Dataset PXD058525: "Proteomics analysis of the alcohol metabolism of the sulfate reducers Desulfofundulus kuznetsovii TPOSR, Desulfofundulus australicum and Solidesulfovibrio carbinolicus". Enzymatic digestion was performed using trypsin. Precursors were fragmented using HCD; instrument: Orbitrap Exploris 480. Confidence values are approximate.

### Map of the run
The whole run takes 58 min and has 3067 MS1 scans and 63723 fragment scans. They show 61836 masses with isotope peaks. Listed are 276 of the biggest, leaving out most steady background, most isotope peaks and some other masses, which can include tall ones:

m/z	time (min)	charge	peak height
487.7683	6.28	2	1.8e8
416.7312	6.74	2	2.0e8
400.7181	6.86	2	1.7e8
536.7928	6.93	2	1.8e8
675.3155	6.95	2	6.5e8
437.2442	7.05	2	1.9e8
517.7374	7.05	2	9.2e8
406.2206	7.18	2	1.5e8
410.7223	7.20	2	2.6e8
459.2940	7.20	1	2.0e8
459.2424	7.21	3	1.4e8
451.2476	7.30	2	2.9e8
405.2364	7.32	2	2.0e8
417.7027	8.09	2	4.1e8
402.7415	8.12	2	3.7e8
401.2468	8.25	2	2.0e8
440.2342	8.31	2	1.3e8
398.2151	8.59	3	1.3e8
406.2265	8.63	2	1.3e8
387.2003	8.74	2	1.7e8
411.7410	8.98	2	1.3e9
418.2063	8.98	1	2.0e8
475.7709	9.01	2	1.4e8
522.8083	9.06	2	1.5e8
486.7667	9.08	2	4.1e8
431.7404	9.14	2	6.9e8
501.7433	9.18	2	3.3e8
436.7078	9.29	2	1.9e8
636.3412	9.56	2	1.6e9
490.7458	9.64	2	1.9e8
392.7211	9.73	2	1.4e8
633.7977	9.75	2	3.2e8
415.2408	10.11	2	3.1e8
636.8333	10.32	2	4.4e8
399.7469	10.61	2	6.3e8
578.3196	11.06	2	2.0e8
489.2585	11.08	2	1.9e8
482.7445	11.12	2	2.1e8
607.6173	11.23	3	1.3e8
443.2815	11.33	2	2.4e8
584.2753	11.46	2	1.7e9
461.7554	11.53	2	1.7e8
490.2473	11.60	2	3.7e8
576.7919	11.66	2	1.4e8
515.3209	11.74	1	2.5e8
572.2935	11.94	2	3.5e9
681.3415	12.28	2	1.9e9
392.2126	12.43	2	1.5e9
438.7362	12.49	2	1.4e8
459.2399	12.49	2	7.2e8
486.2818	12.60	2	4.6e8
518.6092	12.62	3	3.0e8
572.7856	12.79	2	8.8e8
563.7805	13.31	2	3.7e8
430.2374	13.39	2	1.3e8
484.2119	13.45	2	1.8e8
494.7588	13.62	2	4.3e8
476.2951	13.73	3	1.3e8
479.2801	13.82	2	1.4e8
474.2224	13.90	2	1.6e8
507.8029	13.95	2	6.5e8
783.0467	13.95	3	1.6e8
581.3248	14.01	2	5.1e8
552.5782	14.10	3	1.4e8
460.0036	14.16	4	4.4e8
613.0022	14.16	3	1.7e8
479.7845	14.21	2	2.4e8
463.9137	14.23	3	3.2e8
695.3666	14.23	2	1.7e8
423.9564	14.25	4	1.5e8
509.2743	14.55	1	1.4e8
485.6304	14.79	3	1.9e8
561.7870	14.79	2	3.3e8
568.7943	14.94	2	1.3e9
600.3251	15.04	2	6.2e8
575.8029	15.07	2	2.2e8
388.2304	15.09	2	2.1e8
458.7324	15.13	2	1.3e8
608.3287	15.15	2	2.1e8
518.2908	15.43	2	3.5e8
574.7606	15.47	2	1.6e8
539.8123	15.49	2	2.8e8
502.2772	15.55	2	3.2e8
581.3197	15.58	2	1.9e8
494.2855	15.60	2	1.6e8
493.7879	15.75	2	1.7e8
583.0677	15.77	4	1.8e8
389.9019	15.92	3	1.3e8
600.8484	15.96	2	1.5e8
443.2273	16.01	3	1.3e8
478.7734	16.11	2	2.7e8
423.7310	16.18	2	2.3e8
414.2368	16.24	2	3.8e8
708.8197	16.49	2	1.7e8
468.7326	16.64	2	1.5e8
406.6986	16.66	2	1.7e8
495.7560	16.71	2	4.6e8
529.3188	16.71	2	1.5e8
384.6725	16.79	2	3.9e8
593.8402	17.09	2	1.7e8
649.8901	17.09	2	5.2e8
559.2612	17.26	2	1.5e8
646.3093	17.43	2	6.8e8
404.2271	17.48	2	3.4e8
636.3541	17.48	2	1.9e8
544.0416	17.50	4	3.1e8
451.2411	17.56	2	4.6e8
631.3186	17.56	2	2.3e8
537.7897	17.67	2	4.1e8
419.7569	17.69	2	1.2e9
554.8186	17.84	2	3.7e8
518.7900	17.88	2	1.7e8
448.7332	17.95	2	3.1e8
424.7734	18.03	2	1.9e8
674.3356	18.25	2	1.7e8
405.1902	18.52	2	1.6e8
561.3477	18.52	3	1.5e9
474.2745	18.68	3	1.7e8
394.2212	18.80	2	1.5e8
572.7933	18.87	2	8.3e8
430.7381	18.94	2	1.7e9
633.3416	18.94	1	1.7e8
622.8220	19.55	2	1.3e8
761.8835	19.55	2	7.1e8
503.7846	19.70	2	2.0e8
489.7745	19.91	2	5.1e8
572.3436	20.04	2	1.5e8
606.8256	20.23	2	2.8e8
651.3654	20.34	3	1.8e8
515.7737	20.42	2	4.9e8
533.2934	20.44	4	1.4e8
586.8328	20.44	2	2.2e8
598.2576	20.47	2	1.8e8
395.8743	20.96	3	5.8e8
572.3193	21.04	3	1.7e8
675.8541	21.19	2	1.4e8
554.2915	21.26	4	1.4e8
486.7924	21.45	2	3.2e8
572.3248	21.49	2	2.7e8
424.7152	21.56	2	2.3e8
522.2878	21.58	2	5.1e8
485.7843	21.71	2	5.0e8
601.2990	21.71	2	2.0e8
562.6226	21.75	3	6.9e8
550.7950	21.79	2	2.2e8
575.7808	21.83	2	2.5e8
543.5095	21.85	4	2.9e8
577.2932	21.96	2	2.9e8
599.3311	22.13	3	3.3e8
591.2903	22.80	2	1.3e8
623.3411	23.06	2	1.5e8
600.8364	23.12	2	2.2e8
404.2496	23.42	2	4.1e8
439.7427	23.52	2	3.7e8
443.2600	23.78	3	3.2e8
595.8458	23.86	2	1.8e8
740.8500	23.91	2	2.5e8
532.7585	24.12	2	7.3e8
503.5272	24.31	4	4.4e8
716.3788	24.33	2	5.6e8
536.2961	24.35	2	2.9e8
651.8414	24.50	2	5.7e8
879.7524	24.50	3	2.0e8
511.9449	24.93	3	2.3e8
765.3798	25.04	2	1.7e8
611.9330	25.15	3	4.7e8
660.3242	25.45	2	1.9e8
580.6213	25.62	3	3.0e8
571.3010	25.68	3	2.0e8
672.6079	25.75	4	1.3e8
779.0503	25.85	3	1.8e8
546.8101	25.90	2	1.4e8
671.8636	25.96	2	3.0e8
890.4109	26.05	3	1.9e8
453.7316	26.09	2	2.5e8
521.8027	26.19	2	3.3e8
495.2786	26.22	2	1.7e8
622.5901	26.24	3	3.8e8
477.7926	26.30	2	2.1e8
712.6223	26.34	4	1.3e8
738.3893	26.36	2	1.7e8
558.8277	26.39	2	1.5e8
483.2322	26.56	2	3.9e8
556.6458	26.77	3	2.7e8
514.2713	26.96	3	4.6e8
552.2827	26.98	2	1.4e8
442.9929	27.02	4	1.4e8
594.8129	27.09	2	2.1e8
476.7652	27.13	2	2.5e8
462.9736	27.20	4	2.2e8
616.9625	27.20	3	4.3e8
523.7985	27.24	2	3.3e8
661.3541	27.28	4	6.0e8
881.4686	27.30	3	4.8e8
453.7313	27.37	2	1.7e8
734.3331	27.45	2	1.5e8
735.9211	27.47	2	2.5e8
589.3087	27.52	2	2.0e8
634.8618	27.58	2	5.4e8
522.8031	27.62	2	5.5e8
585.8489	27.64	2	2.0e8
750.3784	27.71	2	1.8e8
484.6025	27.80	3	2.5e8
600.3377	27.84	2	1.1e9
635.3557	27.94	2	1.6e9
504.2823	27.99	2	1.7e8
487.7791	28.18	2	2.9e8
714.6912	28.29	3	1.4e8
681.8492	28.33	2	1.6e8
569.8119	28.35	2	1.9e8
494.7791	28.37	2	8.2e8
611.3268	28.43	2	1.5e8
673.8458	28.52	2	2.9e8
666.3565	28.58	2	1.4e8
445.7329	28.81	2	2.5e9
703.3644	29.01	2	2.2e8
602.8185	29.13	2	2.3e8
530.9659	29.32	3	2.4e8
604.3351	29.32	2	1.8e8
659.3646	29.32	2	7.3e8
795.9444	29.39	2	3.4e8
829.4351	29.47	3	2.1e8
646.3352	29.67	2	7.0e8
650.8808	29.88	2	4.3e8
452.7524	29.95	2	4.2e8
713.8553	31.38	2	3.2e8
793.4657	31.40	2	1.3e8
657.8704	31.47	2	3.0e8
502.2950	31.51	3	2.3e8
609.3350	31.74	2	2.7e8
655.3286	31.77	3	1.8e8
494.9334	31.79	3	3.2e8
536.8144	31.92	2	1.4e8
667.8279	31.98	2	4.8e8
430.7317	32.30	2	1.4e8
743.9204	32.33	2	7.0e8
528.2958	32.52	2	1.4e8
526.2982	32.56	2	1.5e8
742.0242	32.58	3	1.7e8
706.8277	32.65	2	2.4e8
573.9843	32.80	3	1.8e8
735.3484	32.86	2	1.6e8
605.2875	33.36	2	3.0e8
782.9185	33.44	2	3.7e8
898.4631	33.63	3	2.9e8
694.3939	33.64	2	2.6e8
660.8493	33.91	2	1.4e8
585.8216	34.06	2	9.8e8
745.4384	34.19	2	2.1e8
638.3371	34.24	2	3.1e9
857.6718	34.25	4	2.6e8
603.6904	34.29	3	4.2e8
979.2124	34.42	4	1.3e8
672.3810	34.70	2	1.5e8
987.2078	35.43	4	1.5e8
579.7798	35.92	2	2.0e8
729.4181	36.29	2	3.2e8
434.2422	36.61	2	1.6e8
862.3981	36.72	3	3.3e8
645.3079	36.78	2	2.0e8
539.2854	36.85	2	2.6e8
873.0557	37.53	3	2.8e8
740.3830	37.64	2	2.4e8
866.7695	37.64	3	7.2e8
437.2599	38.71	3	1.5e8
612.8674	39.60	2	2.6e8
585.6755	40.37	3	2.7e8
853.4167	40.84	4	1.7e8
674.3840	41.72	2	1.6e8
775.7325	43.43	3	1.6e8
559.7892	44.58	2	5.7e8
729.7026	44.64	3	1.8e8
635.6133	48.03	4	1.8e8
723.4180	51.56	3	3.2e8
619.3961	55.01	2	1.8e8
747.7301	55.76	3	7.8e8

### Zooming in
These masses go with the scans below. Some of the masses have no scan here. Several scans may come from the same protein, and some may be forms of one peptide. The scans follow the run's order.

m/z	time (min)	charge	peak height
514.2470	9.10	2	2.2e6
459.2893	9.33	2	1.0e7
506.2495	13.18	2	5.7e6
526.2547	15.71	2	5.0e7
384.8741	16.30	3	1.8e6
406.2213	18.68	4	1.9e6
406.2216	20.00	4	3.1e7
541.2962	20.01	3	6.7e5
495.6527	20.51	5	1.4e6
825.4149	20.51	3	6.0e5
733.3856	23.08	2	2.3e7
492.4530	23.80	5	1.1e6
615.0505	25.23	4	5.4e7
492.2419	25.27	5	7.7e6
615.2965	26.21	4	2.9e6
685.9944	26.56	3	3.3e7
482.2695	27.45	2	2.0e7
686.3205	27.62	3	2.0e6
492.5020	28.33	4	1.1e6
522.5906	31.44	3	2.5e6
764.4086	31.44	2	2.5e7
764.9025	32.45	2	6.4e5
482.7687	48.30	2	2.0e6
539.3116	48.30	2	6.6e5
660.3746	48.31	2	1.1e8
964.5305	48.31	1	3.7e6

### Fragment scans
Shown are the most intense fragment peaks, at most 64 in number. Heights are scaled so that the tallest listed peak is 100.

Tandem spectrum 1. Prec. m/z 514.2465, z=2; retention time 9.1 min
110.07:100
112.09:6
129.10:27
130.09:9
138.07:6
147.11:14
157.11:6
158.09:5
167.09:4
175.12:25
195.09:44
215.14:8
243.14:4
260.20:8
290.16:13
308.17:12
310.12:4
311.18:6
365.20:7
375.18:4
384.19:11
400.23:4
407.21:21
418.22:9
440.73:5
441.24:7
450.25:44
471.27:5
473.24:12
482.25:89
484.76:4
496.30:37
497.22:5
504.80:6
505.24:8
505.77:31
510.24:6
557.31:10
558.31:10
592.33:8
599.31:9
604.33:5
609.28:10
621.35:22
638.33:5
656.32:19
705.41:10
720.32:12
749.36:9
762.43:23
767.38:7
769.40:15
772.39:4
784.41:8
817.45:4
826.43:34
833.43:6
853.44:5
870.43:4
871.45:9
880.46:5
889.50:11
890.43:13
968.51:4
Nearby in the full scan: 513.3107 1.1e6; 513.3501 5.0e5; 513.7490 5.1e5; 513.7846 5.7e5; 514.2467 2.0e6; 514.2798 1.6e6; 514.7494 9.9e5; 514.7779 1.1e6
Leading candidate: HGLGPM[+15.9949]PM[+15.9949]R
Estimated confidence: confident, 99%
Peak assignments:
* 175.12 = y1
* 720.32 = y6
* 890.43 = y8
* 195.09 = b2
* 308.17 = b3
* 365.20 = b4
* 609.28 = b6
* 157.11 = y1-H2O
* 158.09 = y1-NH3
* 656.32 = y6-CH4SO
* 769.40 = y7-CH4SO
* 826.43 = y8-CH4SO
* 290.16 = b3-H2O
* 167.09 = a2
* 482.25 = precursor-CH4SO²⁺
* 505.24 = precursor-H2O²⁺
* 110.07 = imm. H
* 112.09 = imm. R-NH3

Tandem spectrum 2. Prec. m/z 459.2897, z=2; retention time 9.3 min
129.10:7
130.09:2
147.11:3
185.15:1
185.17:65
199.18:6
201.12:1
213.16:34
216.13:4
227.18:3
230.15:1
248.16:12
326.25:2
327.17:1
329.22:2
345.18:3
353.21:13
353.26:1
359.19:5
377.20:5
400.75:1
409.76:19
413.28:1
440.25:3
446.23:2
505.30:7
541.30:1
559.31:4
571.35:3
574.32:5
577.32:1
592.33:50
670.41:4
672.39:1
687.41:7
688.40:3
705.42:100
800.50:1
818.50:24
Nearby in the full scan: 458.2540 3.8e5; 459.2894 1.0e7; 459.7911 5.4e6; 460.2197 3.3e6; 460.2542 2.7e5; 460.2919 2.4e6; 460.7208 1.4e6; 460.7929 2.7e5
Leading candidate: VLISKETK
Estimated confidence: confident, 99%
Peak assignments:
* 147.11 = y1
* 248.16 = y2
* 377.20 = y3
* 505.30 = y4
* 592.33 = y5
* 705.42 = y6
* 353.21 = y6²⁺
* 818.50 = y7
* 409.76 = y7²⁺
* 213.16 = b2
* 326.25 = b3
* 413.28 = b4
* 670.41 = b6
* 129.10 = y1-H2O
* 130.09 = y1-NH3
* 230.15 = y2-H2O
* 359.19 = y3-H2O
* 574.32 = y5-H2O
* 687.41 = y6-H2O
* 688.40 = y6-NH3
* 800.50 = y7-H2O
* 400.75 = y7-H2O²⁺
* 185.17 = a2
* 199.18 = LI-CO internal
* 201.12 = IS internal
* 216.13 = SK internal
* 227.18 = LI internal
* 327.17 = SKE-H2O internal
* 329.22 = ISK internal
* 345.18 = SKE internal
* 446.23 = SKET internal

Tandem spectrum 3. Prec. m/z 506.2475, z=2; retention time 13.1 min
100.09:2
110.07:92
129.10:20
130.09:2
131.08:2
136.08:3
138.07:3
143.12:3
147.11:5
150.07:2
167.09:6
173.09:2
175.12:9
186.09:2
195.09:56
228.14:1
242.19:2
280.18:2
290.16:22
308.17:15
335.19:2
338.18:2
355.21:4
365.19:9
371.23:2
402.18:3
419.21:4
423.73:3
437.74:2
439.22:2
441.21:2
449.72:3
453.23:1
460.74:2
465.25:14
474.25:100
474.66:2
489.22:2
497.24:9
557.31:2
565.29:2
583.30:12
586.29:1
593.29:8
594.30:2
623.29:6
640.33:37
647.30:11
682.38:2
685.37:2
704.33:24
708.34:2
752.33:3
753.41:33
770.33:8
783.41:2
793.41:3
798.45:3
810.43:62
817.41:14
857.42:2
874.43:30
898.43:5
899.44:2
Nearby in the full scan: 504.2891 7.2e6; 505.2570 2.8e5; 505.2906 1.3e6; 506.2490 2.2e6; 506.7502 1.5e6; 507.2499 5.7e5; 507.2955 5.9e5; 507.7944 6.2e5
Relative to scan 1, the neutral mass is about 16.00 Da lighter. Shared peaks include scan 1's b2, b3, b4 and y1. Moved by the same mass: that scan's b6 to 593.29, y6 to 704.33, y8 to 874.43.
Leading candidate: HGLGPMPM[+15.9949]R
Estimated confidence: confident, 99%
Peak assignments:
* 175.12 = y1
* 419.21 = y3
* 647.30 = y5
* 704.33 = y6
* 817.41 = y7
* 874.43 = y8
* 195.09 = b2
* 308.17 = b3
* 365.19 = b4
* 593.29 = b6
* 355.21 = y3-CH4SO
* 402.18 = y3-NH3
* 583.30 = y5-CH4SO
* 640.33 = y6-CH4SO
* 753.41 = y7-CH4SO
* 810.43 = y8-CH4SO
* 290.16 = b3-H2O
* 167.09 = a2
* 280.18 = a3
* 565.29 = a6
* 474.25 = precursor-CH4SO²⁺
* 497.24 = precursor-H2O²⁺
* 228.14 = GLG internal
* 110.07 = imm. H

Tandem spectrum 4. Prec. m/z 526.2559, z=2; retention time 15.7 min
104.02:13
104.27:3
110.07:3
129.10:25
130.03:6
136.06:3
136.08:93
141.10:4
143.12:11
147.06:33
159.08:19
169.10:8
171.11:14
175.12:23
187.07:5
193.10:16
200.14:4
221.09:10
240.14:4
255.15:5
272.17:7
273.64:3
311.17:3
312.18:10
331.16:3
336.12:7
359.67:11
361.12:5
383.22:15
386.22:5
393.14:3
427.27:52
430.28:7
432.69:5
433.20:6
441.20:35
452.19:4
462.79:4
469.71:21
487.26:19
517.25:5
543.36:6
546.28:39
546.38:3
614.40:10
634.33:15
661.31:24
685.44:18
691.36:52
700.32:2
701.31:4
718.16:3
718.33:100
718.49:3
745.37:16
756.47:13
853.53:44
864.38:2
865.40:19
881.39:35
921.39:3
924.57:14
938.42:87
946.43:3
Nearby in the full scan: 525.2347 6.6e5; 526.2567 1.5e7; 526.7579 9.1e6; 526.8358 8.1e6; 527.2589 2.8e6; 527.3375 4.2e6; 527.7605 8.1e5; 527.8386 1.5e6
Leading candidate: LGYGDYAHR
Estimated confidence: confident, 99%
Peak assignments:
* 175.12 = y1
* 312.18 = y2
* 383.22 = y3
* 546.28 = y4
* 273.64 = y4²⁺
* 661.31 = y5
* 331.16 = y5²⁺
* 718.33 = y6
* 359.67 = y6²⁺
* 881.39 = y7
* 441.20 = y7²⁺
* 938.42 = y8
* 469.71 = y8²⁺
* 171.11 = b2
* 700.32 = y6-H2O
* 701.31 = y6-NH3
* 432.69 = y7-NH3²⁺
* 921.39 = y8-NH3
* 143.12 = a2
* 517.25 = precursor-H2O²⁺
* 193.10 = GY-CO internal
* 221.09 = GY internal
* 336.12 = YGD internal
* 393.14 = GYGD internal
* 110.07 = imm. H
* 136.08 = imm. Y
Probable co-eluting peptide: KAPAAALGVVR (2+, m/z 526.84): b2 200.14, y4 430.28, y5 543.36, y6 614.40, y7 685.44, y8 756.47, y9 853.53, y10 924.57

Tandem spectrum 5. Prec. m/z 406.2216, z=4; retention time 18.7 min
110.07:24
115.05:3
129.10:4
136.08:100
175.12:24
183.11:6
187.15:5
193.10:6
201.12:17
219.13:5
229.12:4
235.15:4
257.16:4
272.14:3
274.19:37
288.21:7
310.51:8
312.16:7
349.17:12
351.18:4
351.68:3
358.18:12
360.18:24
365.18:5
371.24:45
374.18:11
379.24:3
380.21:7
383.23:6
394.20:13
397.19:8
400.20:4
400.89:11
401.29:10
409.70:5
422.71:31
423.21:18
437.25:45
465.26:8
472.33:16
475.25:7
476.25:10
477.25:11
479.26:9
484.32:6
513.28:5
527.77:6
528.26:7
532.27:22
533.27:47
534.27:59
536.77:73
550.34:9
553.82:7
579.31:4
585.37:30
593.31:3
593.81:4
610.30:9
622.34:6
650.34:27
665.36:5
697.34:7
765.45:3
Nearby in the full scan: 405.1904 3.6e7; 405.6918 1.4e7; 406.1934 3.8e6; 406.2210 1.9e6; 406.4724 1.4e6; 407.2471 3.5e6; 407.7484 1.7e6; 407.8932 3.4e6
Leading candidate: RDQLHHGLDLYVR
Estimated confidence: confident, 99%
Peak assignments:
* 175.12 = y1
* 274.19 = y2
* 437.25 = y3
* 219.13 = y3²⁺
* 550.34 = y4
* 665.36 = y5
* 272.14 = b2
* 400.20 = b3
* 513.28 = b4
* 650.34 = b5
* 394.20 = b6²⁺
* 422.71 = b7²⁺
* 479.26 = b8²⁺
* 536.77 = b9²⁺
* 358.18 = b9³⁺
* 593.31 = b10²⁺
* 257.16 = y2-NH3
* 527.77 = b9-H2O²⁺
* 528.26 = b9-NH3²⁺
* 622.34 = a5
* 201.12 = LD-CO internal
* 229.12 = LD internal
* 110.07 = imm. H
* 136.08 = imm. Y
* 593.81 = b10²⁺ 13C

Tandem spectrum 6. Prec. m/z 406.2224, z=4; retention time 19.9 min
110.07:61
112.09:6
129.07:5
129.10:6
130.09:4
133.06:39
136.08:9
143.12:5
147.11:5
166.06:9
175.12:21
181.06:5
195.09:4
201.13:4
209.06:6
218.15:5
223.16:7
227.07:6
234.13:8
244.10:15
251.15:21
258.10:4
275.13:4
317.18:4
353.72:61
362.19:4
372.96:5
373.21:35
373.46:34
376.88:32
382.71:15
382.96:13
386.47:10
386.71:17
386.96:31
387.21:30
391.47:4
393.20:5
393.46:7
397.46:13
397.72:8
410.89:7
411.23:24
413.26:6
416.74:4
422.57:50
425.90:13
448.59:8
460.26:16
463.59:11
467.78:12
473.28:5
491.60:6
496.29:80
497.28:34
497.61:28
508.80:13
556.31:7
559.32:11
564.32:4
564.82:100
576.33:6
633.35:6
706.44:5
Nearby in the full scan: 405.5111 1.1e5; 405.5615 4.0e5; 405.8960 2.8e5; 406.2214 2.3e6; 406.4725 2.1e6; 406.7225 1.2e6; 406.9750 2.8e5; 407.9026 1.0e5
Leading candidate: DQLHHGLDLYVRR
Estimated confidence: confident, 99%
Peak assignments:
* 175.12 = y1
* 706.44 = y5
* 353.72 = y5²⁺
* 411.23 = y6²⁺
* 467.78 = y7²⁺
* 496.29 = y8²⁺
* 564.82 = y9²⁺
* 376.88 = y9³⁺
* 633.35 = y10²⁺
* 422.57 = y10³⁺
* 317.18 = y10⁴⁺
* 460.26 = y11³⁺
* 244.10 = b2
* 413.26 = y3-NH3
* 576.33 = y4-NH3
* 556.31 = y9-NH3²⁺
* 227.07 = b2-NH3
* 195.09 = HG internal
* 223.16 = LH-CO internal
* 251.15 = LH internal
* 275.13 = HH internal
* 110.07 = imm. H
* 112.09 = imm. R-NH3
* 136.08 = imm. Y

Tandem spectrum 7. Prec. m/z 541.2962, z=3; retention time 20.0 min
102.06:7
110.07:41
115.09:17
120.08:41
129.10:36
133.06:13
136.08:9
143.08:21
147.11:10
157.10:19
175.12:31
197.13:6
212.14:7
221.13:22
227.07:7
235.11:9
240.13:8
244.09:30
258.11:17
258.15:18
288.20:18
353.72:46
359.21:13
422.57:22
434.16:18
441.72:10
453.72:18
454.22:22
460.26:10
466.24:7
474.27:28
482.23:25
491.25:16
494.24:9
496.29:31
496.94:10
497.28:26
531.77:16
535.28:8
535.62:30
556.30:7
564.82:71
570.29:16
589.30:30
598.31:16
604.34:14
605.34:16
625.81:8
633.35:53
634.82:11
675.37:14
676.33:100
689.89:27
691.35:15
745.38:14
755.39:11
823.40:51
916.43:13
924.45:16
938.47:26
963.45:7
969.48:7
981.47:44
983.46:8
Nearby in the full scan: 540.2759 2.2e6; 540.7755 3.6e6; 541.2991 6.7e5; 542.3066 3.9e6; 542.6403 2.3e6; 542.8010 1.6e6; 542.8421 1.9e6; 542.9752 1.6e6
Same neutral mass as scan 6, in a different charge state and at about the same time. The peaks in common include scan 6's b2, y1, y5²⁺, y8²⁺, y9²⁺, y10²⁺, y10³⁺ and y11³⁺.
Leading candidate: DQLHHGLDLYVRR
Estimated confidence: confident, 99%
Peak assignments:
* 175.12 = y1
* 353.72 = y5²⁺
* 496.29 = y8²⁺
* 564.82 = y9²⁺
* 633.35 = y10²⁺
* 422.57 = y10³⁺
* 689.89 = y11²⁺
* 460.26 = y11³⁺
* 244.09 = b2
* 494.24 = b4
* 916.43 = b8
* 227.07 = b2-NH3
* 466.24 = a4
* 535.62 = precursor-NH3³⁺
* 491.25 = DLYV internal
* 110.07 = imm. H
* 136.08 = imm. Y
Probable co-eluting peptide: VGTFSDGEIR (2+, m/z 540.77): b2 157.10, b3 258.15, y2 288.20, y4 474.27, y5 589.30, y6 676.33, y7 823.40, y8 924.45, y9 981.47

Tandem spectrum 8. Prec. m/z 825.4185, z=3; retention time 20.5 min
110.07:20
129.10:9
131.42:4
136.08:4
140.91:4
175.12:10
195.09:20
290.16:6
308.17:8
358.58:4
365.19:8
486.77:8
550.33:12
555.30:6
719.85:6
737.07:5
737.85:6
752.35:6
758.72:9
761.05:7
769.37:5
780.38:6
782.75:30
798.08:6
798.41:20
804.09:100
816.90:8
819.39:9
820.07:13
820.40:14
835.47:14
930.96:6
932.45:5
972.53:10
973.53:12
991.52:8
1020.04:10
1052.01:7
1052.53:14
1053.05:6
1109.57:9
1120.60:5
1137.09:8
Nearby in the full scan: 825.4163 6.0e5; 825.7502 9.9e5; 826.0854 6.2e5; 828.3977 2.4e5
Compared with scan 1, the neutral mass is about 1446.76 Da heavier. The peaks in common include that scan's b2, b3, b4 and y1.
Leading candidate: HGLGPM[+15.9949]PM[+15.9949]RDQLHHGLDLYVR
Estimated confidence: probable, 90%
Peak assignments:
* 175.12 = y1
* 550.33 = y4
* 835.47 = y7
* 972.53 = y8
* 486.77 = y8²⁺
* 555.30 = y9²⁺
* 195.09 = b2
* 308.17 = b3
* 365.19 = b4
* 290.16 = b3-H2O
* 110.07 = imm. H
* 136.08 = imm. Y
* 973.53 = y8 13C

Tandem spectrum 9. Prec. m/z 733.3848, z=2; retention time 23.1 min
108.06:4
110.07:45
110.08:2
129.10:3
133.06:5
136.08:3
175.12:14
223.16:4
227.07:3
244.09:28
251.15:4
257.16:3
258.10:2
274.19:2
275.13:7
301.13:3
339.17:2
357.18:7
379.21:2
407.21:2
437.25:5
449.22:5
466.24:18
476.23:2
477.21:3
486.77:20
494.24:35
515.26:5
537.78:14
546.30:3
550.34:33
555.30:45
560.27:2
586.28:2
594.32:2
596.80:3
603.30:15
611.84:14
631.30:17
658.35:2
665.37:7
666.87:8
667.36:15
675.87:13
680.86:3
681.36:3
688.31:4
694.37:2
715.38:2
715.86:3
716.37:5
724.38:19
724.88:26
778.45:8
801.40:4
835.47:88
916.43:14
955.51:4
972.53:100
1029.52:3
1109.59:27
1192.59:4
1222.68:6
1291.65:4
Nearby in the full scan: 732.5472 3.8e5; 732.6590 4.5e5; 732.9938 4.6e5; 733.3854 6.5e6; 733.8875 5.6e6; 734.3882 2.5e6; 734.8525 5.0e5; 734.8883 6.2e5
Against scan 5, this peptide measures about 156.10 Da lighter. Recurring here: that scan's y1, y2, y3, y4 and y5. Shifted by that mass, divided by the ion's charge: scan 5's b3 to 244.09 (b2 here), b4 to 357.18 (b3 here), b5 to 494.24 (b4 here), b10²⁺ to 515.26 (b9²⁺ here).
Leading candidate: DQLHHGLDLYVR
Estimated confidence: confident, 99%
Peak assignments:
* 175.12 = y1
* 274.19 = y2
* 437.25 = y3
* 550.34 = y4
* 665.37 = y5
* 778.45 = y6
* 835.47 = y7
* 972.53 = y8
* 486.77 = y8²⁺
* 1109.59 = y9
* 555.30 = y9²⁺
* 1222.68 = y10
* 611.84 = y10²⁺
* 675.87 = y11²⁺
* 244.09 = b2
* 357.18 = b3
* 494.24 = b4
* 631.30 = b5
* 688.31 = b6
* 801.40 = b7
* 916.43 = b8
* 1029.52 = b9
* 515.26 = b9²⁺
* 1192.59 = b10
* 596.80 = b10²⁺
* 1291.65 = b11
* 257.16 = y2-NH3
* 955.51 = y8-NH3
* 546.30 = y9-H2O²⁺
* 666.87 = y11-H2O²⁺
* 667.36 = y11-NH3²⁺
* 227.07 = b2-NH3
* 339.17 = b3-H2O
* 476.23 = b4-H2O
* 477.21 = b4-NH3
* 466.24 = a4
* 603.30 = a5
* 724.38 = precursor-H2O²⁺
* 724.88 = precursor-NH3²⁺
* 223.16 = LH-CO internal
* 251.15 = LH internal
* 275.13 = HH internal
* 379.21 = QLH internal
* 110.07 = imm. H
* 136.08 = imm. Y

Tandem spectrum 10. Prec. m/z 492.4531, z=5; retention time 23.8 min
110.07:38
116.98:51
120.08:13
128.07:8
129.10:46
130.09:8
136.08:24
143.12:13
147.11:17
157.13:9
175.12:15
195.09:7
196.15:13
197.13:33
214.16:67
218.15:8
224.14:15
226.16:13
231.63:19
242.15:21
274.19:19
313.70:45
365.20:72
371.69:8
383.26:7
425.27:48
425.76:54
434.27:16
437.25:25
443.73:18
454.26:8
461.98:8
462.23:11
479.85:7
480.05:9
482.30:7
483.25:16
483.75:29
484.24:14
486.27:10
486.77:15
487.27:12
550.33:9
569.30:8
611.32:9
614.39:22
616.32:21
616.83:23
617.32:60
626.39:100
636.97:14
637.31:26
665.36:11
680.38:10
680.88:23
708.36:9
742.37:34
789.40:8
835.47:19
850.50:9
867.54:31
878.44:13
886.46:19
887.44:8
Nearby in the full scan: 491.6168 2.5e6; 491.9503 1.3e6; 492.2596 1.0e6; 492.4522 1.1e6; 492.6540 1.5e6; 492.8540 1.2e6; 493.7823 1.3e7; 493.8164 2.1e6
Against scan 8, the neutral mass is about 16.00 Da lighter. Shared peaks include scan 8's b2, b4, y1, y4, y7 and y8²⁺.
Leading candidate: HGLGPMPM[+15.9949]RDQLHHGLDLYVR
Estimated confidence: possible, 50%
Alternative assignments: HGLGPM[+15.9949]PMRDQLHHGLDLYVR, possible, 50%
Too few site-determining ions to place the modification firmly.
Peak assignments for the first candidate:
* 175.12 = y1
* 274.19 = y2
* 437.25 = y3
* 550.33 = y4
* 665.36 = y5
* 835.47 = y7
* 486.77 = y8²⁺
* 195.09 = b2
* 365.20 = b4
* 231.63 = b5²⁺
* 636.97 = b17³⁺
* 110.07 = imm. H
* 136.08 = imm. Y
* 637.31 = b17³⁺ 13C

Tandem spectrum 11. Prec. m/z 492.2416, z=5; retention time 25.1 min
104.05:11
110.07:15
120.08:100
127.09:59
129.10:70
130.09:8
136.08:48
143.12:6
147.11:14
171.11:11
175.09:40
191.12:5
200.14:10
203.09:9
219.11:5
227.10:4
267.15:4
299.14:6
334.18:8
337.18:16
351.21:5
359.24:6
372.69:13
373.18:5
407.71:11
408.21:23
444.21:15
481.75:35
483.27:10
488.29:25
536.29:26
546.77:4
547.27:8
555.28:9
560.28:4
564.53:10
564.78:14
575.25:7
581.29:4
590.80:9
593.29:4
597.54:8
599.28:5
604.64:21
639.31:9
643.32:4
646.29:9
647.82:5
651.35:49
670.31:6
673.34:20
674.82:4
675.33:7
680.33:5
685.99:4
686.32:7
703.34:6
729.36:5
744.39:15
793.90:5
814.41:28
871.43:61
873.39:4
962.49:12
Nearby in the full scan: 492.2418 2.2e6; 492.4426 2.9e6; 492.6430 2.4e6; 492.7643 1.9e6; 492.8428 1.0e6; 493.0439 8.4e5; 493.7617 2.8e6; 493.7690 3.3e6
Leading candidate: AMAKEDPEKYNAFFAAHGQGFK
Estimated confidence: confident, 99%
Peak assignments:
* 147.11 = y1
* 351.21 = y3
* 536.29 = y5
* 673.34 = y6
* 337.18 = y6²⁺
* 744.39 = y7
* 372.69 = y7²⁺
* 408.21 = y8²⁺
* 962.49 = y9
* 481.75 = y9²⁺
* 555.28 = y10²⁺
* 590.80 = y11²⁺
* 647.82 = y12²⁺
* 729.36 = y13²⁺
* 604.64 = y16³⁺
* 685.99 = y18³⁺
* 203.09 = b2
* 646.29 = b6
* 674.82 = b12²⁺
* 129.10 = y1-H2O
* 130.09 = y1-NH3
* 334.18 = y3-NH3
* 546.77 = y10-NH3²⁺
* 175.09 = a2
* 191.12 = AF-CO internal
* 200.14 = AK internal
* 219.11 = AF internal
* 227.10 = PE internal
* 444.21 = AKED internal
* 104.05 = imm. M
* 110.07 = imm. H
* 120.08 = imm. F
* 136.08 = imm. Y

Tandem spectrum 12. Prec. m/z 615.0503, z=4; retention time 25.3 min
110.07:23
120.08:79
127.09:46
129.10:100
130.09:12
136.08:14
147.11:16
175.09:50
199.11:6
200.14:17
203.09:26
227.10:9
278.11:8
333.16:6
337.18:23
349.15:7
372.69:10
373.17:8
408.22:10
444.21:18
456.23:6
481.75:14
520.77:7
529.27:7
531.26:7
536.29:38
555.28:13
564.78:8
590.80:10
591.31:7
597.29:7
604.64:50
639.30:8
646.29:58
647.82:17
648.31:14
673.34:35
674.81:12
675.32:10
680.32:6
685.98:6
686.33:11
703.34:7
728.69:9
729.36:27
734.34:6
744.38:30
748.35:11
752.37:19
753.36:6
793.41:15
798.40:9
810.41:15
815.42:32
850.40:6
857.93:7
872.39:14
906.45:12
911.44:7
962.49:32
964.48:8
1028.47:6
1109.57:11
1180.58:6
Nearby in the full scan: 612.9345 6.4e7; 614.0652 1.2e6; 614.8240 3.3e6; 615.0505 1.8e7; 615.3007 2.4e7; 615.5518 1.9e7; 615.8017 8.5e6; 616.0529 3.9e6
The same neutral mass as scan 11, in a different charge state and at about the same time. Shared peaks include scan 11's y8²⁺, y9, y9²⁺, y10²⁺, y11²⁺, y12²⁺, y13²⁺ and y16³⁺.
Leading candidate: AMAKEDPEKYNAFFAAHGQGFK
Estimated confidence: confident, 99%
Peak assignments:
* 147.11 = y1
* 536.29 = y5
* 673.34 = y6
* 337.18 = y6²⁺
* 744.38 = y7
* 372.69 = y7²⁺
* 815.42 = y8
* 408.22 = y8²⁺
* 962.49 = y9
* 481.75 = y9²⁺
* 1109.57 = y10
* 555.28 = y10²⁺
* 590.80 = y11²⁺
* 647.82 = y12²⁺
* 729.36 = y13²⁺
* 793.41 = y14²⁺
* 529.27 = y14³⁺
* 857.93 = y15²⁺
* 906.45 = y16²⁺
* 604.64 = y16³⁺
* 1028.47 = y18²⁺
* 728.69 = y19³⁺
* 752.37 = y20³⁺
* 597.29 = y21⁴⁺
* 203.09 = b2
* 531.26 = b5
* 646.29 = b6
* 872.39 = b8
* 639.30 = b11²⁺
* 674.81 = b12²⁺
* 748.35 = b13²⁺
* 129.10 = y1-H2O
* 130.09 = y1-NH3
* 798.40 = y8-NH3
* 175.09 = a2
* 199.11 = PE-CO internal
* 200.14 = AK internal
* 227.10 = PE internal
* 278.11 = YN internal
* 333.16 = NAF internal
* 349.15 = YNA internal
* 373.17 = KED internal
* 444.21 = AKED internal
* 110.07 = imm. H
* 120.08 = imm. F
* 136.08 = imm. Y

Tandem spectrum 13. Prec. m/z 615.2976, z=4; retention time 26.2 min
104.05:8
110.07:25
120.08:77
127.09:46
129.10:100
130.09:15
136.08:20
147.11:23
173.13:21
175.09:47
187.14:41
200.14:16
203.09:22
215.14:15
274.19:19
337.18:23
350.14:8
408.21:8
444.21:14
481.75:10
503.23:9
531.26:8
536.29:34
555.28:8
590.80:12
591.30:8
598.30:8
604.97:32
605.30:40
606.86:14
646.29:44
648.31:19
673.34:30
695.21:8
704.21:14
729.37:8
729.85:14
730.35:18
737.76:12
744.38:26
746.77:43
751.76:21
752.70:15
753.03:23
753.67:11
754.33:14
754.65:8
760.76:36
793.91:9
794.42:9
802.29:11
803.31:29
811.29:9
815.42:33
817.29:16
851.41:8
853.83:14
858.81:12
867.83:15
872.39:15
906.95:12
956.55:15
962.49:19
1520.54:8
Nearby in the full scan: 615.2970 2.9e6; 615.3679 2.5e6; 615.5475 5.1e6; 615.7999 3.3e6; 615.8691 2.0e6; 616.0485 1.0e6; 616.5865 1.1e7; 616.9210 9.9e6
Compared with scan 12, the neutral mass is about 0.99 Da heavier. Shared peaks include that scan's y6²⁺, y7, y8, y8²⁺, y9, y9²⁺, y10²⁺ and y11²⁺. Shifted by that mass, divided by the ion's charge: that scan's y12²⁺ to 648.31, y13²⁺ to 729.85, y14²⁺ to 793.91, y16²⁺ to 906.95, y16³⁺ to 604.97.
Leading candidate: AMAKEDPEKYN[+0.9840]AFFAAHGQGFK
Estimated confidence: confident, 98%
Peak assignments:
* 147.11 = y1
* 536.29 = y5
* 673.34 = y6
* 337.18 = y6²⁺
* 744.38 = y7
* 815.42 = y8
* 408.21 = y8²⁺
* 962.49 = y9
* 481.75 = y9²⁺
* 555.28 = y10²⁺
* 590.80 = y11²⁺
* 648.31 = y12²⁺
* 729.85 = y13²⁺
* 793.91 = y14²⁺
* 906.95 = y16²⁺
* 604.97 = y16³⁺
* 752.70 = y20³⁺
* 203.09 = b2
* 531.26 = b5
* 646.29 = b6
* 872.39 = b8
* 129.10 = y1-H2O
* 130.09 = y1-NH3
* 175.09 = a2
* 200.14 = AK internal
* 350.14 = YN[+0.9840]A internal
* 444.21 = AKED internal
* 104.05 = imm. M
* 110.07 = imm. H
* 120.08 = imm. F
* 136.08 = imm. Y
* 605.30 = y16³⁺ 13C
* 730.35 = y13²⁺ 13C
* 753.03 = y20³⁺ 13C

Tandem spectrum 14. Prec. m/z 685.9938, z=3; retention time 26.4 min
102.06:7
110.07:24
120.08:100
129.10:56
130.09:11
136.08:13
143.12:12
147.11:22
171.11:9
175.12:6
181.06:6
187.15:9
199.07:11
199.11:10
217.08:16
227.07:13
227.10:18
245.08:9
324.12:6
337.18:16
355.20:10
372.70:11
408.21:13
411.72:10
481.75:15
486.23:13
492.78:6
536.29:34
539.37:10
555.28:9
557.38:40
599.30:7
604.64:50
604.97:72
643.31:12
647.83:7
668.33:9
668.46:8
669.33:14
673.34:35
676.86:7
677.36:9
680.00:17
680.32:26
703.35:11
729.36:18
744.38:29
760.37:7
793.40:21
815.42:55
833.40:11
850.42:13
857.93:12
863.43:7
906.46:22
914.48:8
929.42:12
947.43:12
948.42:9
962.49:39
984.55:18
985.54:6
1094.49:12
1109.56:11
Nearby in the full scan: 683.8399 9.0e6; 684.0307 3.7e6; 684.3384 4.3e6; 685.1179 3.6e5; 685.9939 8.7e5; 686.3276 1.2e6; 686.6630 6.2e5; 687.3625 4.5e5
Compared with scan 11, the neutral mass is about 401.21 Da lighter. The peaks in common include scan 11's y7²⁺, y8²⁺, y9, y9²⁺, y10²⁺, y12²⁺, y13²⁺ and y16³⁺. Shifted by that mass: that scan's b6 to 245.08 (b2 here).
Leading candidate: EDPEKYNAFFAAHGQGFK
Estimated confidence: confident, 99%
Peak assignments:
* 147.11 = y1
* 536.29 = y5
* 673.34 = y6
* 337.18 = y6²⁺
* 744.38 = y7
* 372.70 = y7²⁺
* 815.42 = y8
* 408.21 = y8²⁺
* 962.49 = y9
* 481.75 = y9²⁺
* 1109.56 = y10
* 555.28 = y10²⁺
* 647.83 = y12²⁺
* 729.36 = y13²⁺
* 793.40 = y14²⁺
* 857.93 = y15²⁺
* 906.46 = y16²⁺
* 604.64 = y16³⁺
* 245.08 = b2
* 947.43 = b8
* 1094.49 = b9
* 129.10 = y1-H2O
* 130.09 = y1-NH3
* 227.07 = b2-H2O
* 324.12 = b3-H2O
* 102.06 = a1
* 217.08 = a2
* 680.00 = precursor-H2O³⁺
* 680.32 = precursor-NH3³⁺
* 199.11 = PE-CO internal
* 227.10 = PE internal
* 355.20 = PEK internal
* 110.07 = imm. H
* 120.08 = imm. F
* 136.08 = imm. Y
* 604.97 = y16³⁺ 13C

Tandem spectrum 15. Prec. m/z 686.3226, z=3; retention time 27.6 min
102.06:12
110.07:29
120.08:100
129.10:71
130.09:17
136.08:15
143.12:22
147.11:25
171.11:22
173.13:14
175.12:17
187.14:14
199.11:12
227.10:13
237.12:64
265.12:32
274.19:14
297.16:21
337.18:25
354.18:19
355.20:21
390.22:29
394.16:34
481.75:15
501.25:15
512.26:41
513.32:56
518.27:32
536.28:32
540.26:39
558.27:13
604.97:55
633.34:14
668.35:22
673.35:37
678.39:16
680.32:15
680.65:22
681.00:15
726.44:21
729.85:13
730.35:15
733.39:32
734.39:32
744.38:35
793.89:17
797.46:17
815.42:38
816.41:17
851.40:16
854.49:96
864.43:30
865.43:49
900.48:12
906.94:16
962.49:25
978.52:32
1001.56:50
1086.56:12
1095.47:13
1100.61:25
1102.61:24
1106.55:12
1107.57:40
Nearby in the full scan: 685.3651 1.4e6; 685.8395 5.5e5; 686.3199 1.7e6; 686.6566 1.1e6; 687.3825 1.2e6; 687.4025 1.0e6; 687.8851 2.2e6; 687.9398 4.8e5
Relative to scan 14, the neutral mass is about 0.99 Da heavier. The peaks in common include scan 14's y1, y5, y6, y6²⁺, y7, y8, y9 and y9²⁺. Shifted by that mass, divided by the ion's charge: scan 14's b9 to 1095.47, y13²⁺ to 729.85, y14²⁺ to 793.89, y16²⁺ to 906.94, y16³⁺ to 604.97.
Leading candidate: EDPEKYN[+0.9840]AFFAAHGQGFK
Estimated confidence: probable, 95%
Peak assignments:
* 147.11 = y1
* 536.28 = y5
* 673.35 = y6
* 337.18 = y6²⁺
* 744.38 = y7
* 815.42 = y8
* 962.49 = y9
* 481.75 = y9²⁺
* 729.85 = y13²⁺
* 793.89 = y14²⁺
* 906.94 = y16²⁺
* 604.97 = y16³⁺
* 1095.47 = b9
* 129.10 = y1-H2O
* 130.09 = y1-NH3
* 102.06 = a1
* 680.32 = precursor-H2O³⁺
* 680.65 = precursor-NH3³⁺
* 355.20 = PEK internal
* 110.07 = imm. H
* 120.08 = imm. F
* 136.08 = imm. Y
* 730.35 = y13²⁺ 13C

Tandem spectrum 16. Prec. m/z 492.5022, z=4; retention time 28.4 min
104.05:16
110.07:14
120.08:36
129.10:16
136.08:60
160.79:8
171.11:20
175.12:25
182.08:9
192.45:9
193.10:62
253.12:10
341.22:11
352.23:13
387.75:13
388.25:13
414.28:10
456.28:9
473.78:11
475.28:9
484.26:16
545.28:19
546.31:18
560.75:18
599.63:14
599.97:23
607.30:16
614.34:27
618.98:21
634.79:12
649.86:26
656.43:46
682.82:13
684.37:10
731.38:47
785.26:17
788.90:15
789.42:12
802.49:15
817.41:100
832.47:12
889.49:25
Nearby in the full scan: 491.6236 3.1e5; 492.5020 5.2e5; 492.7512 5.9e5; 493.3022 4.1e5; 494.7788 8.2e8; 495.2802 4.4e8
Compared with scan 4, the neutral mass is about 915.48 Da heavier. Shared peaks include scan 4's b2 and y1. Shifted by that mass, divided by the ion's charge: scan 4's y4²⁺ to 731.38 (y12²⁺ here), y5²⁺ to 788.90 (y13²⁺ here), y6²⁺ to 817.41 (y14²⁺ here).
Leading candidate: LGYGDYAHREAFAELVR
Estimated confidence: probable, 90%
Peak assignments:
* 175.12 = y1
* 614.34 = y10²⁺
* 649.86 = y11²⁺
* 731.38 = y12²⁺
* 788.90 = y13²⁺
* 817.41 = y14²⁺
* 545.28 = y14³⁺
* 599.63 = y15³⁺
* 171.11 = b2
* 110.07 = imm. H
* 120.08 = imm. F
* 136.08 = imm. Y

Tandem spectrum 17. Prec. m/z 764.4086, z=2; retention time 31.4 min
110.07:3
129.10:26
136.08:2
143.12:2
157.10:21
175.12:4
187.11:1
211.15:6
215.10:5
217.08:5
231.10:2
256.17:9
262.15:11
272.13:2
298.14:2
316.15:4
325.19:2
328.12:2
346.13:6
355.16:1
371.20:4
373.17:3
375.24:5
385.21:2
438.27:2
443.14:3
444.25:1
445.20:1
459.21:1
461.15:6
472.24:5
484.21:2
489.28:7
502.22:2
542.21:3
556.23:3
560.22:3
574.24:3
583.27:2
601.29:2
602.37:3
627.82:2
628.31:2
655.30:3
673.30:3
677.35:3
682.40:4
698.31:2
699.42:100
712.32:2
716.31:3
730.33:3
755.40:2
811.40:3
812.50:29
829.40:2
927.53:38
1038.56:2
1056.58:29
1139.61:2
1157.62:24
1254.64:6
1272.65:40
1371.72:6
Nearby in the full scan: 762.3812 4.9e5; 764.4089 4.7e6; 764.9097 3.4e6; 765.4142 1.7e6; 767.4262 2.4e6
Leading candidate: GVVDTEDLPLNISR
Estimated confidence: confident, 99%
Peak assignments:
* 175.12 = y1
* 262.15 = y2
* 375.24 = y3
* 489.28 = y4
* 602.37 = y5
* 699.42 = y6
* 812.50 = y7
* 927.53 = y8
* 1056.58 = y9
* 1157.62 = y10
* 1272.65 = y11
* 1371.72 = y12
* 157.10 = b2
* 256.17 = b3
* 371.20 = b4
* 472.24 = b5
* 601.29 = b6
* 716.31 = b7
* 829.40 = b8
* 682.40 = y6-NH3
* 1038.56 = y9-H2O
* 1139.61 = y10-H2O
* 1254.64 = y11-H2O
* 627.82 = y11-H2O²⁺
* 628.31 = y11-NH3²⁺
* 677.35 = y12-H2O²⁺
* 583.27 = b6-H2O
* 698.31 = b7-H2O
* 811.40 = b8-H2O
* 129.10 = a2
* 444.25 = a5
* 755.40 = precursor-H2O²⁺
* 187.11 = VD-CO internal
* 211.15 = LP internal
* 215.10 = VD internal
* 217.08 = DT internal
* 231.10 = TE internal
* 298.14 = VDT-H2O internal
* 316.15 = VDT internal
* 325.19 = PLN internal
* 328.12 = DTE-H2O internal
* 346.13 = DTE internal
* 438.27 = LPLN internal
* 445.20 = VDTE internal
* 459.21 = TEDL internal
* 461.15 = DTED internal

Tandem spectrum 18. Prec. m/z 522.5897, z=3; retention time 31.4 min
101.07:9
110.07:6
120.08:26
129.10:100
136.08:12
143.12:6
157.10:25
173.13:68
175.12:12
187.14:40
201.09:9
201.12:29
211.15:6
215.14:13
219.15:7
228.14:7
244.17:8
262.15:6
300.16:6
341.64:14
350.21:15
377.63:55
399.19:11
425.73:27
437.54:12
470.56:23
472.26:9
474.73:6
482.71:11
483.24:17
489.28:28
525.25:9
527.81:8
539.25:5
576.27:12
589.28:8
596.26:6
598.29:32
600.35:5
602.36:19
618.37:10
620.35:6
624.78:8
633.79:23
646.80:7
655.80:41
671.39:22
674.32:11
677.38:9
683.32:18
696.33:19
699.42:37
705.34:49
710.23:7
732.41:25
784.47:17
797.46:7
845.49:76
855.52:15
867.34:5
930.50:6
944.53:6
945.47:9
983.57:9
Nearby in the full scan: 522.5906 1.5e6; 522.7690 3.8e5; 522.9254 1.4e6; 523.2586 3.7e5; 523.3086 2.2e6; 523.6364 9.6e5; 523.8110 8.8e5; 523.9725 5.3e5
Relative to scan 17, this peptide measures about 37.94 Da heavier. Shared peaks include scan 17's b2, y1, y2, y4, y5 and y6. Moved by the same mass: that scan's b8 to 867.34.
Leading candidate: GVVDTEDLPLNISR plus a calcium ion in place of two protons (+37.947 Da), site not determined
Estimated confidence: probable, 90%
Peak assignments:
* 175.12 = y1
* 262.15 = y2
* 489.28 = y4
* 602.36 = y5
* 699.42 = y6
* 350.21 = y6²⁺
* 483.24 = y8²⁺
* 598.29 = y10²⁺
* 655.80 = y11²⁺
* 437.54 = y11³⁺
* 705.34 = y12²⁺
* 470.56 = y12³⁺
* 157.10 = b2
* 867.34 = b8
* 472.26 = y4-NH3
* 474.73 = y8-NH3²⁺
* 539.25 = y9-NH3²⁺
* 589.28 = y10-H2O²⁺
* 646.80 = y11-H2O²⁺
* 696.33 = y12-H2O²⁺
* 129.10 = a2

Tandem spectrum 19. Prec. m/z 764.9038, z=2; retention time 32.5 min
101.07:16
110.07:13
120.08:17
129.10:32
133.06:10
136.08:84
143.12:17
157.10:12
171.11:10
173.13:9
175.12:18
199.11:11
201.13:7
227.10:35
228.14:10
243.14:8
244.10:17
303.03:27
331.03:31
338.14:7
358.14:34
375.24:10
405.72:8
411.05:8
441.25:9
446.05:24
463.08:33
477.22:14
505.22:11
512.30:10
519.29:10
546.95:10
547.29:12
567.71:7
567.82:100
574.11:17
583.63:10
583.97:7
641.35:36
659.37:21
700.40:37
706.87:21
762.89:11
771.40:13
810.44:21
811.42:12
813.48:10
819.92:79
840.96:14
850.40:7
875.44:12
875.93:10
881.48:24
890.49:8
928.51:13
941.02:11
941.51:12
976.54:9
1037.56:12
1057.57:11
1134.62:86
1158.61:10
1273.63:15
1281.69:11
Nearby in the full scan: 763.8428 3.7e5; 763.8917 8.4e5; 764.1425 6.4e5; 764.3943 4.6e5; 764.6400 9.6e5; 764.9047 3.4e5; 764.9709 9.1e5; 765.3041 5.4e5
Relative to scan 17, this peptide measures about 0.99 Da heavier. Shared peaks include scan 17's b2, y1 and y3. Moved by the same mass: that scan's y6 to 700.40, y7 to 813.48, y8 to 928.51, y9 to 1057.57, y10 to 1158.61.
Leading candidate: GVVDTEDLPLN[+0.9840]ISR
Estimated confidence: probable, 85%
Peak assignments:
* 175.12 = y1
* 375.24 = y3
* 700.40 = y6
* 813.48 = y7
* 928.51 = y8
* 1057.57 = y9
* 1158.61 = y10
* 1273.63 = y11
* 157.10 = b2
* 129.10 = a2

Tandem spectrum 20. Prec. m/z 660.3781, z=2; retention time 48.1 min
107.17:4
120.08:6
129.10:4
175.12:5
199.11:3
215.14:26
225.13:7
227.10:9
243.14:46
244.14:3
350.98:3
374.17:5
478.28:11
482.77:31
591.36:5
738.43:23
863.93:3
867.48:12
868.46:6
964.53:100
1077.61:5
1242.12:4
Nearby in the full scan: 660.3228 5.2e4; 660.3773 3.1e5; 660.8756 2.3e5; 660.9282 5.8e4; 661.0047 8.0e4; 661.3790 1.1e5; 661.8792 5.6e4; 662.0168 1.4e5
Leading candidate: ELIPEFLGFVR
Estimated confidence: confident, 99%
Peak assignments:
* 175.12 = y1
* 478.28 = y4
* 591.36 = y5
* 738.43 = y6
* 867.48 = y7
* 964.53 = y8
* 482.77 = y8²⁺
* 1077.61 = y9
* 243.14 = b2
* 225.13 = b2-H2O
* 215.14 = a2
* 199.11 = PE-CO internal
* 227.10 = PE internal
* 374.17 = PEF internal
* 120.08 = imm. F

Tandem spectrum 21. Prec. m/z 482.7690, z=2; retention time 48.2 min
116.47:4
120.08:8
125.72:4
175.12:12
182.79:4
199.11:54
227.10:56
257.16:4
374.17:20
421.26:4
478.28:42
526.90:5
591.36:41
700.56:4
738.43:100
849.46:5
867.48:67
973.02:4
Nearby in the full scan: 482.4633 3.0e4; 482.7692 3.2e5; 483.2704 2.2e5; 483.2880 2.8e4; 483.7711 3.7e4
Compared with scan 20, the neutral mass is about 355.22 Da lighter. The two peak together, so the shorter may have broken off the longer in the ion source. The peaks in common include that scan's y1, y4, y5, y6 and y7.
Leading candidate: PEFLGFVR
Estimated confidence: confident, 99%
Peak assignments:
* 175.12 = y1
* 421.26 = y3
* 478.28 = y4
* 591.36 = y5
* 738.43 = y6
* 867.48 = y7
* 227.10 = b2
* 374.17 = b3
* 257.16 = y2-NH3
* 849.46 = y7-H2O
* 199.11 = a2
* 120.08 = imm. F

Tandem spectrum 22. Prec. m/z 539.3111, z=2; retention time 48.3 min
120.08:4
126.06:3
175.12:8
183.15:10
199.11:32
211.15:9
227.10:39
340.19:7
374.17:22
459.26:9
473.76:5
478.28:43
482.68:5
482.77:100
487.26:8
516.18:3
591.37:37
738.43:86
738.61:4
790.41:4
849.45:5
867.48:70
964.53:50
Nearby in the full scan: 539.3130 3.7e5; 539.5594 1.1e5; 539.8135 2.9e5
Relative to scan 21, this peptide measures about 113.08 Da heavier. The two peak together, so the shorter may have broken off the longer in the ion source. Shared peaks include scan 21's y1, y4, y5, y6 and y7. Moved by the same mass: scan 21's b2 to 340.19 (b3 here), b3 to 487.26 (b4 here).
Leading candidate: IPEFLGFVR
Estimated confidence: confident, 99%
Peak assignments:
* 175.12 = y1
* 478.28 = y4
* 591.37 = y5
* 738.43 = y6
* 867.48 = y7
* 964.53 = y8
* 482.77 = y8²⁺
* 211.15 = b2
* 340.19 = b3
* 487.26 = b4
* 473.76 = y8-H2O²⁺
* 183.15 = a2
* 459.26 = a4
* 199.11 = PE-CO internal
* 227.10 = PE internal
* 374.17 = PEF internal
* 120.08 = imm. F

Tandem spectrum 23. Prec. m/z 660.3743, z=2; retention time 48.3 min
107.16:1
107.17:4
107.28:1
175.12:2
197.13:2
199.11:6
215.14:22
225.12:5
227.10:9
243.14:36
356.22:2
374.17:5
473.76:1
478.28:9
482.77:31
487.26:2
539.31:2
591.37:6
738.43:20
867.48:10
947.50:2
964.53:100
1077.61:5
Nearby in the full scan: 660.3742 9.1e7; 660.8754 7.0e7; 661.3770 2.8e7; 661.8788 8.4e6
The same precursor as scan 20 and at about the same time. Shared peaks include that scan's y1, y4, y5, y6, y7, y8, y8²⁺ and y9.
Leading candidate: ELIPEFLGFVR
Estimated confidence: confident, 99%
Peak assignments:
* 175.12 = y1
* 478.28 = y4
* 591.37 = y5
* 738.43 = y6
* 867.48 = y7
* 964.53 = y8
* 482.77 = y8²⁺
* 1077.61 = y9
* 539.31 = y9²⁺
* 243.14 = b2
* 356.22 = b3
* 947.50 = y8-NH3
* 473.76 = y8-H2O²⁺
* 225.12 = b2-H2O
* 215.14 = a2
* 199.11 = PE-CO internal
* 227.10 = PE internal
* 374.17 = PEF internal
* 487.26 = IPEF internal

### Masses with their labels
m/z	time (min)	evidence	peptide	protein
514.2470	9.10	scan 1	HGLGPM[+15.9949]PM[+15.9949]R	htpG
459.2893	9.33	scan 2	VLISKETK	htpG
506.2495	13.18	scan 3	HGLGPMPM[+15.9949]R	htpG
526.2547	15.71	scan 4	LGYGDYAHR	htpG
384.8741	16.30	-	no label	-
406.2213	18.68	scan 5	RDQLHHGLDLYVR	htpG
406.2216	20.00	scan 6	DQLHHGLDLYVRR	htpG
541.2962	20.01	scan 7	DQLHHGLDLYVRR	htpG
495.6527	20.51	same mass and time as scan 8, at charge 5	HGLGPM[+15.9949]PM[+15.9949]RDQLHHGLDLYVR	htpG
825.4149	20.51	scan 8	HGLGPM[+15.9949]PM[+15.9949]RDQLHHGLDLYVR	htpG
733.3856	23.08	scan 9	DQLHHGLDLYVR	htpG
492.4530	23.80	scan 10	HGLGPMPM[+15.9949]RDQLHHGLDLYVR (site uncertain)	htpG
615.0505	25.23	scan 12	AMAKEDPEKYNAFFAAHGQGFK	htpG
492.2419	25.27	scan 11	AMAKEDPEKYNAFFAAHGQGFK	htpG
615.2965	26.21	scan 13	AMAKEDPEKYN[+0.9840]AFFAAHGQGFK	htpG
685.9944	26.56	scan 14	EDPEKYNAFFAAHGQGFK	htpG
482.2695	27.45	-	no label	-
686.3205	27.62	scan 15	EDPEKYN[+0.9840]AFFAAHGQGFK	htpG
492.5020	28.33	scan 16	LGYGDYAHREAFAELVR	htpG
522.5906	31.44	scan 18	GVVDTEDLPLNISR with a calcium ion in place of two protons (+37.947 Da); the site is not settled	htpG
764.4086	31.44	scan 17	GVVDTEDLPLNISR	htpG
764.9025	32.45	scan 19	GVVDTEDLPLN[+0.9840]ISR	htpG
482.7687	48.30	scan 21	PEFLGFVR	htpG
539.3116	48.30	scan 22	IPEFLGFVR	htpG
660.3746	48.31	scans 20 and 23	ELIPEFLGFVR	htpG
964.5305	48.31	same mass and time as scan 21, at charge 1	PEFLGFVR	htpG

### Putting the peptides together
- Scans 1, 2, 3, 4, 5, 6, 7, 8, 9, 10, 11, 12, 13, 14, 15, 16, 17, 18, 19, 20, 21, 22 and 23: 14 peptides of Chaperone protein HtpG (htpG, A0A4P6HHB8, Solidesulfovibrio carbinolicus). These scans cover residues 273-327 and 353-391 of its 639 residues.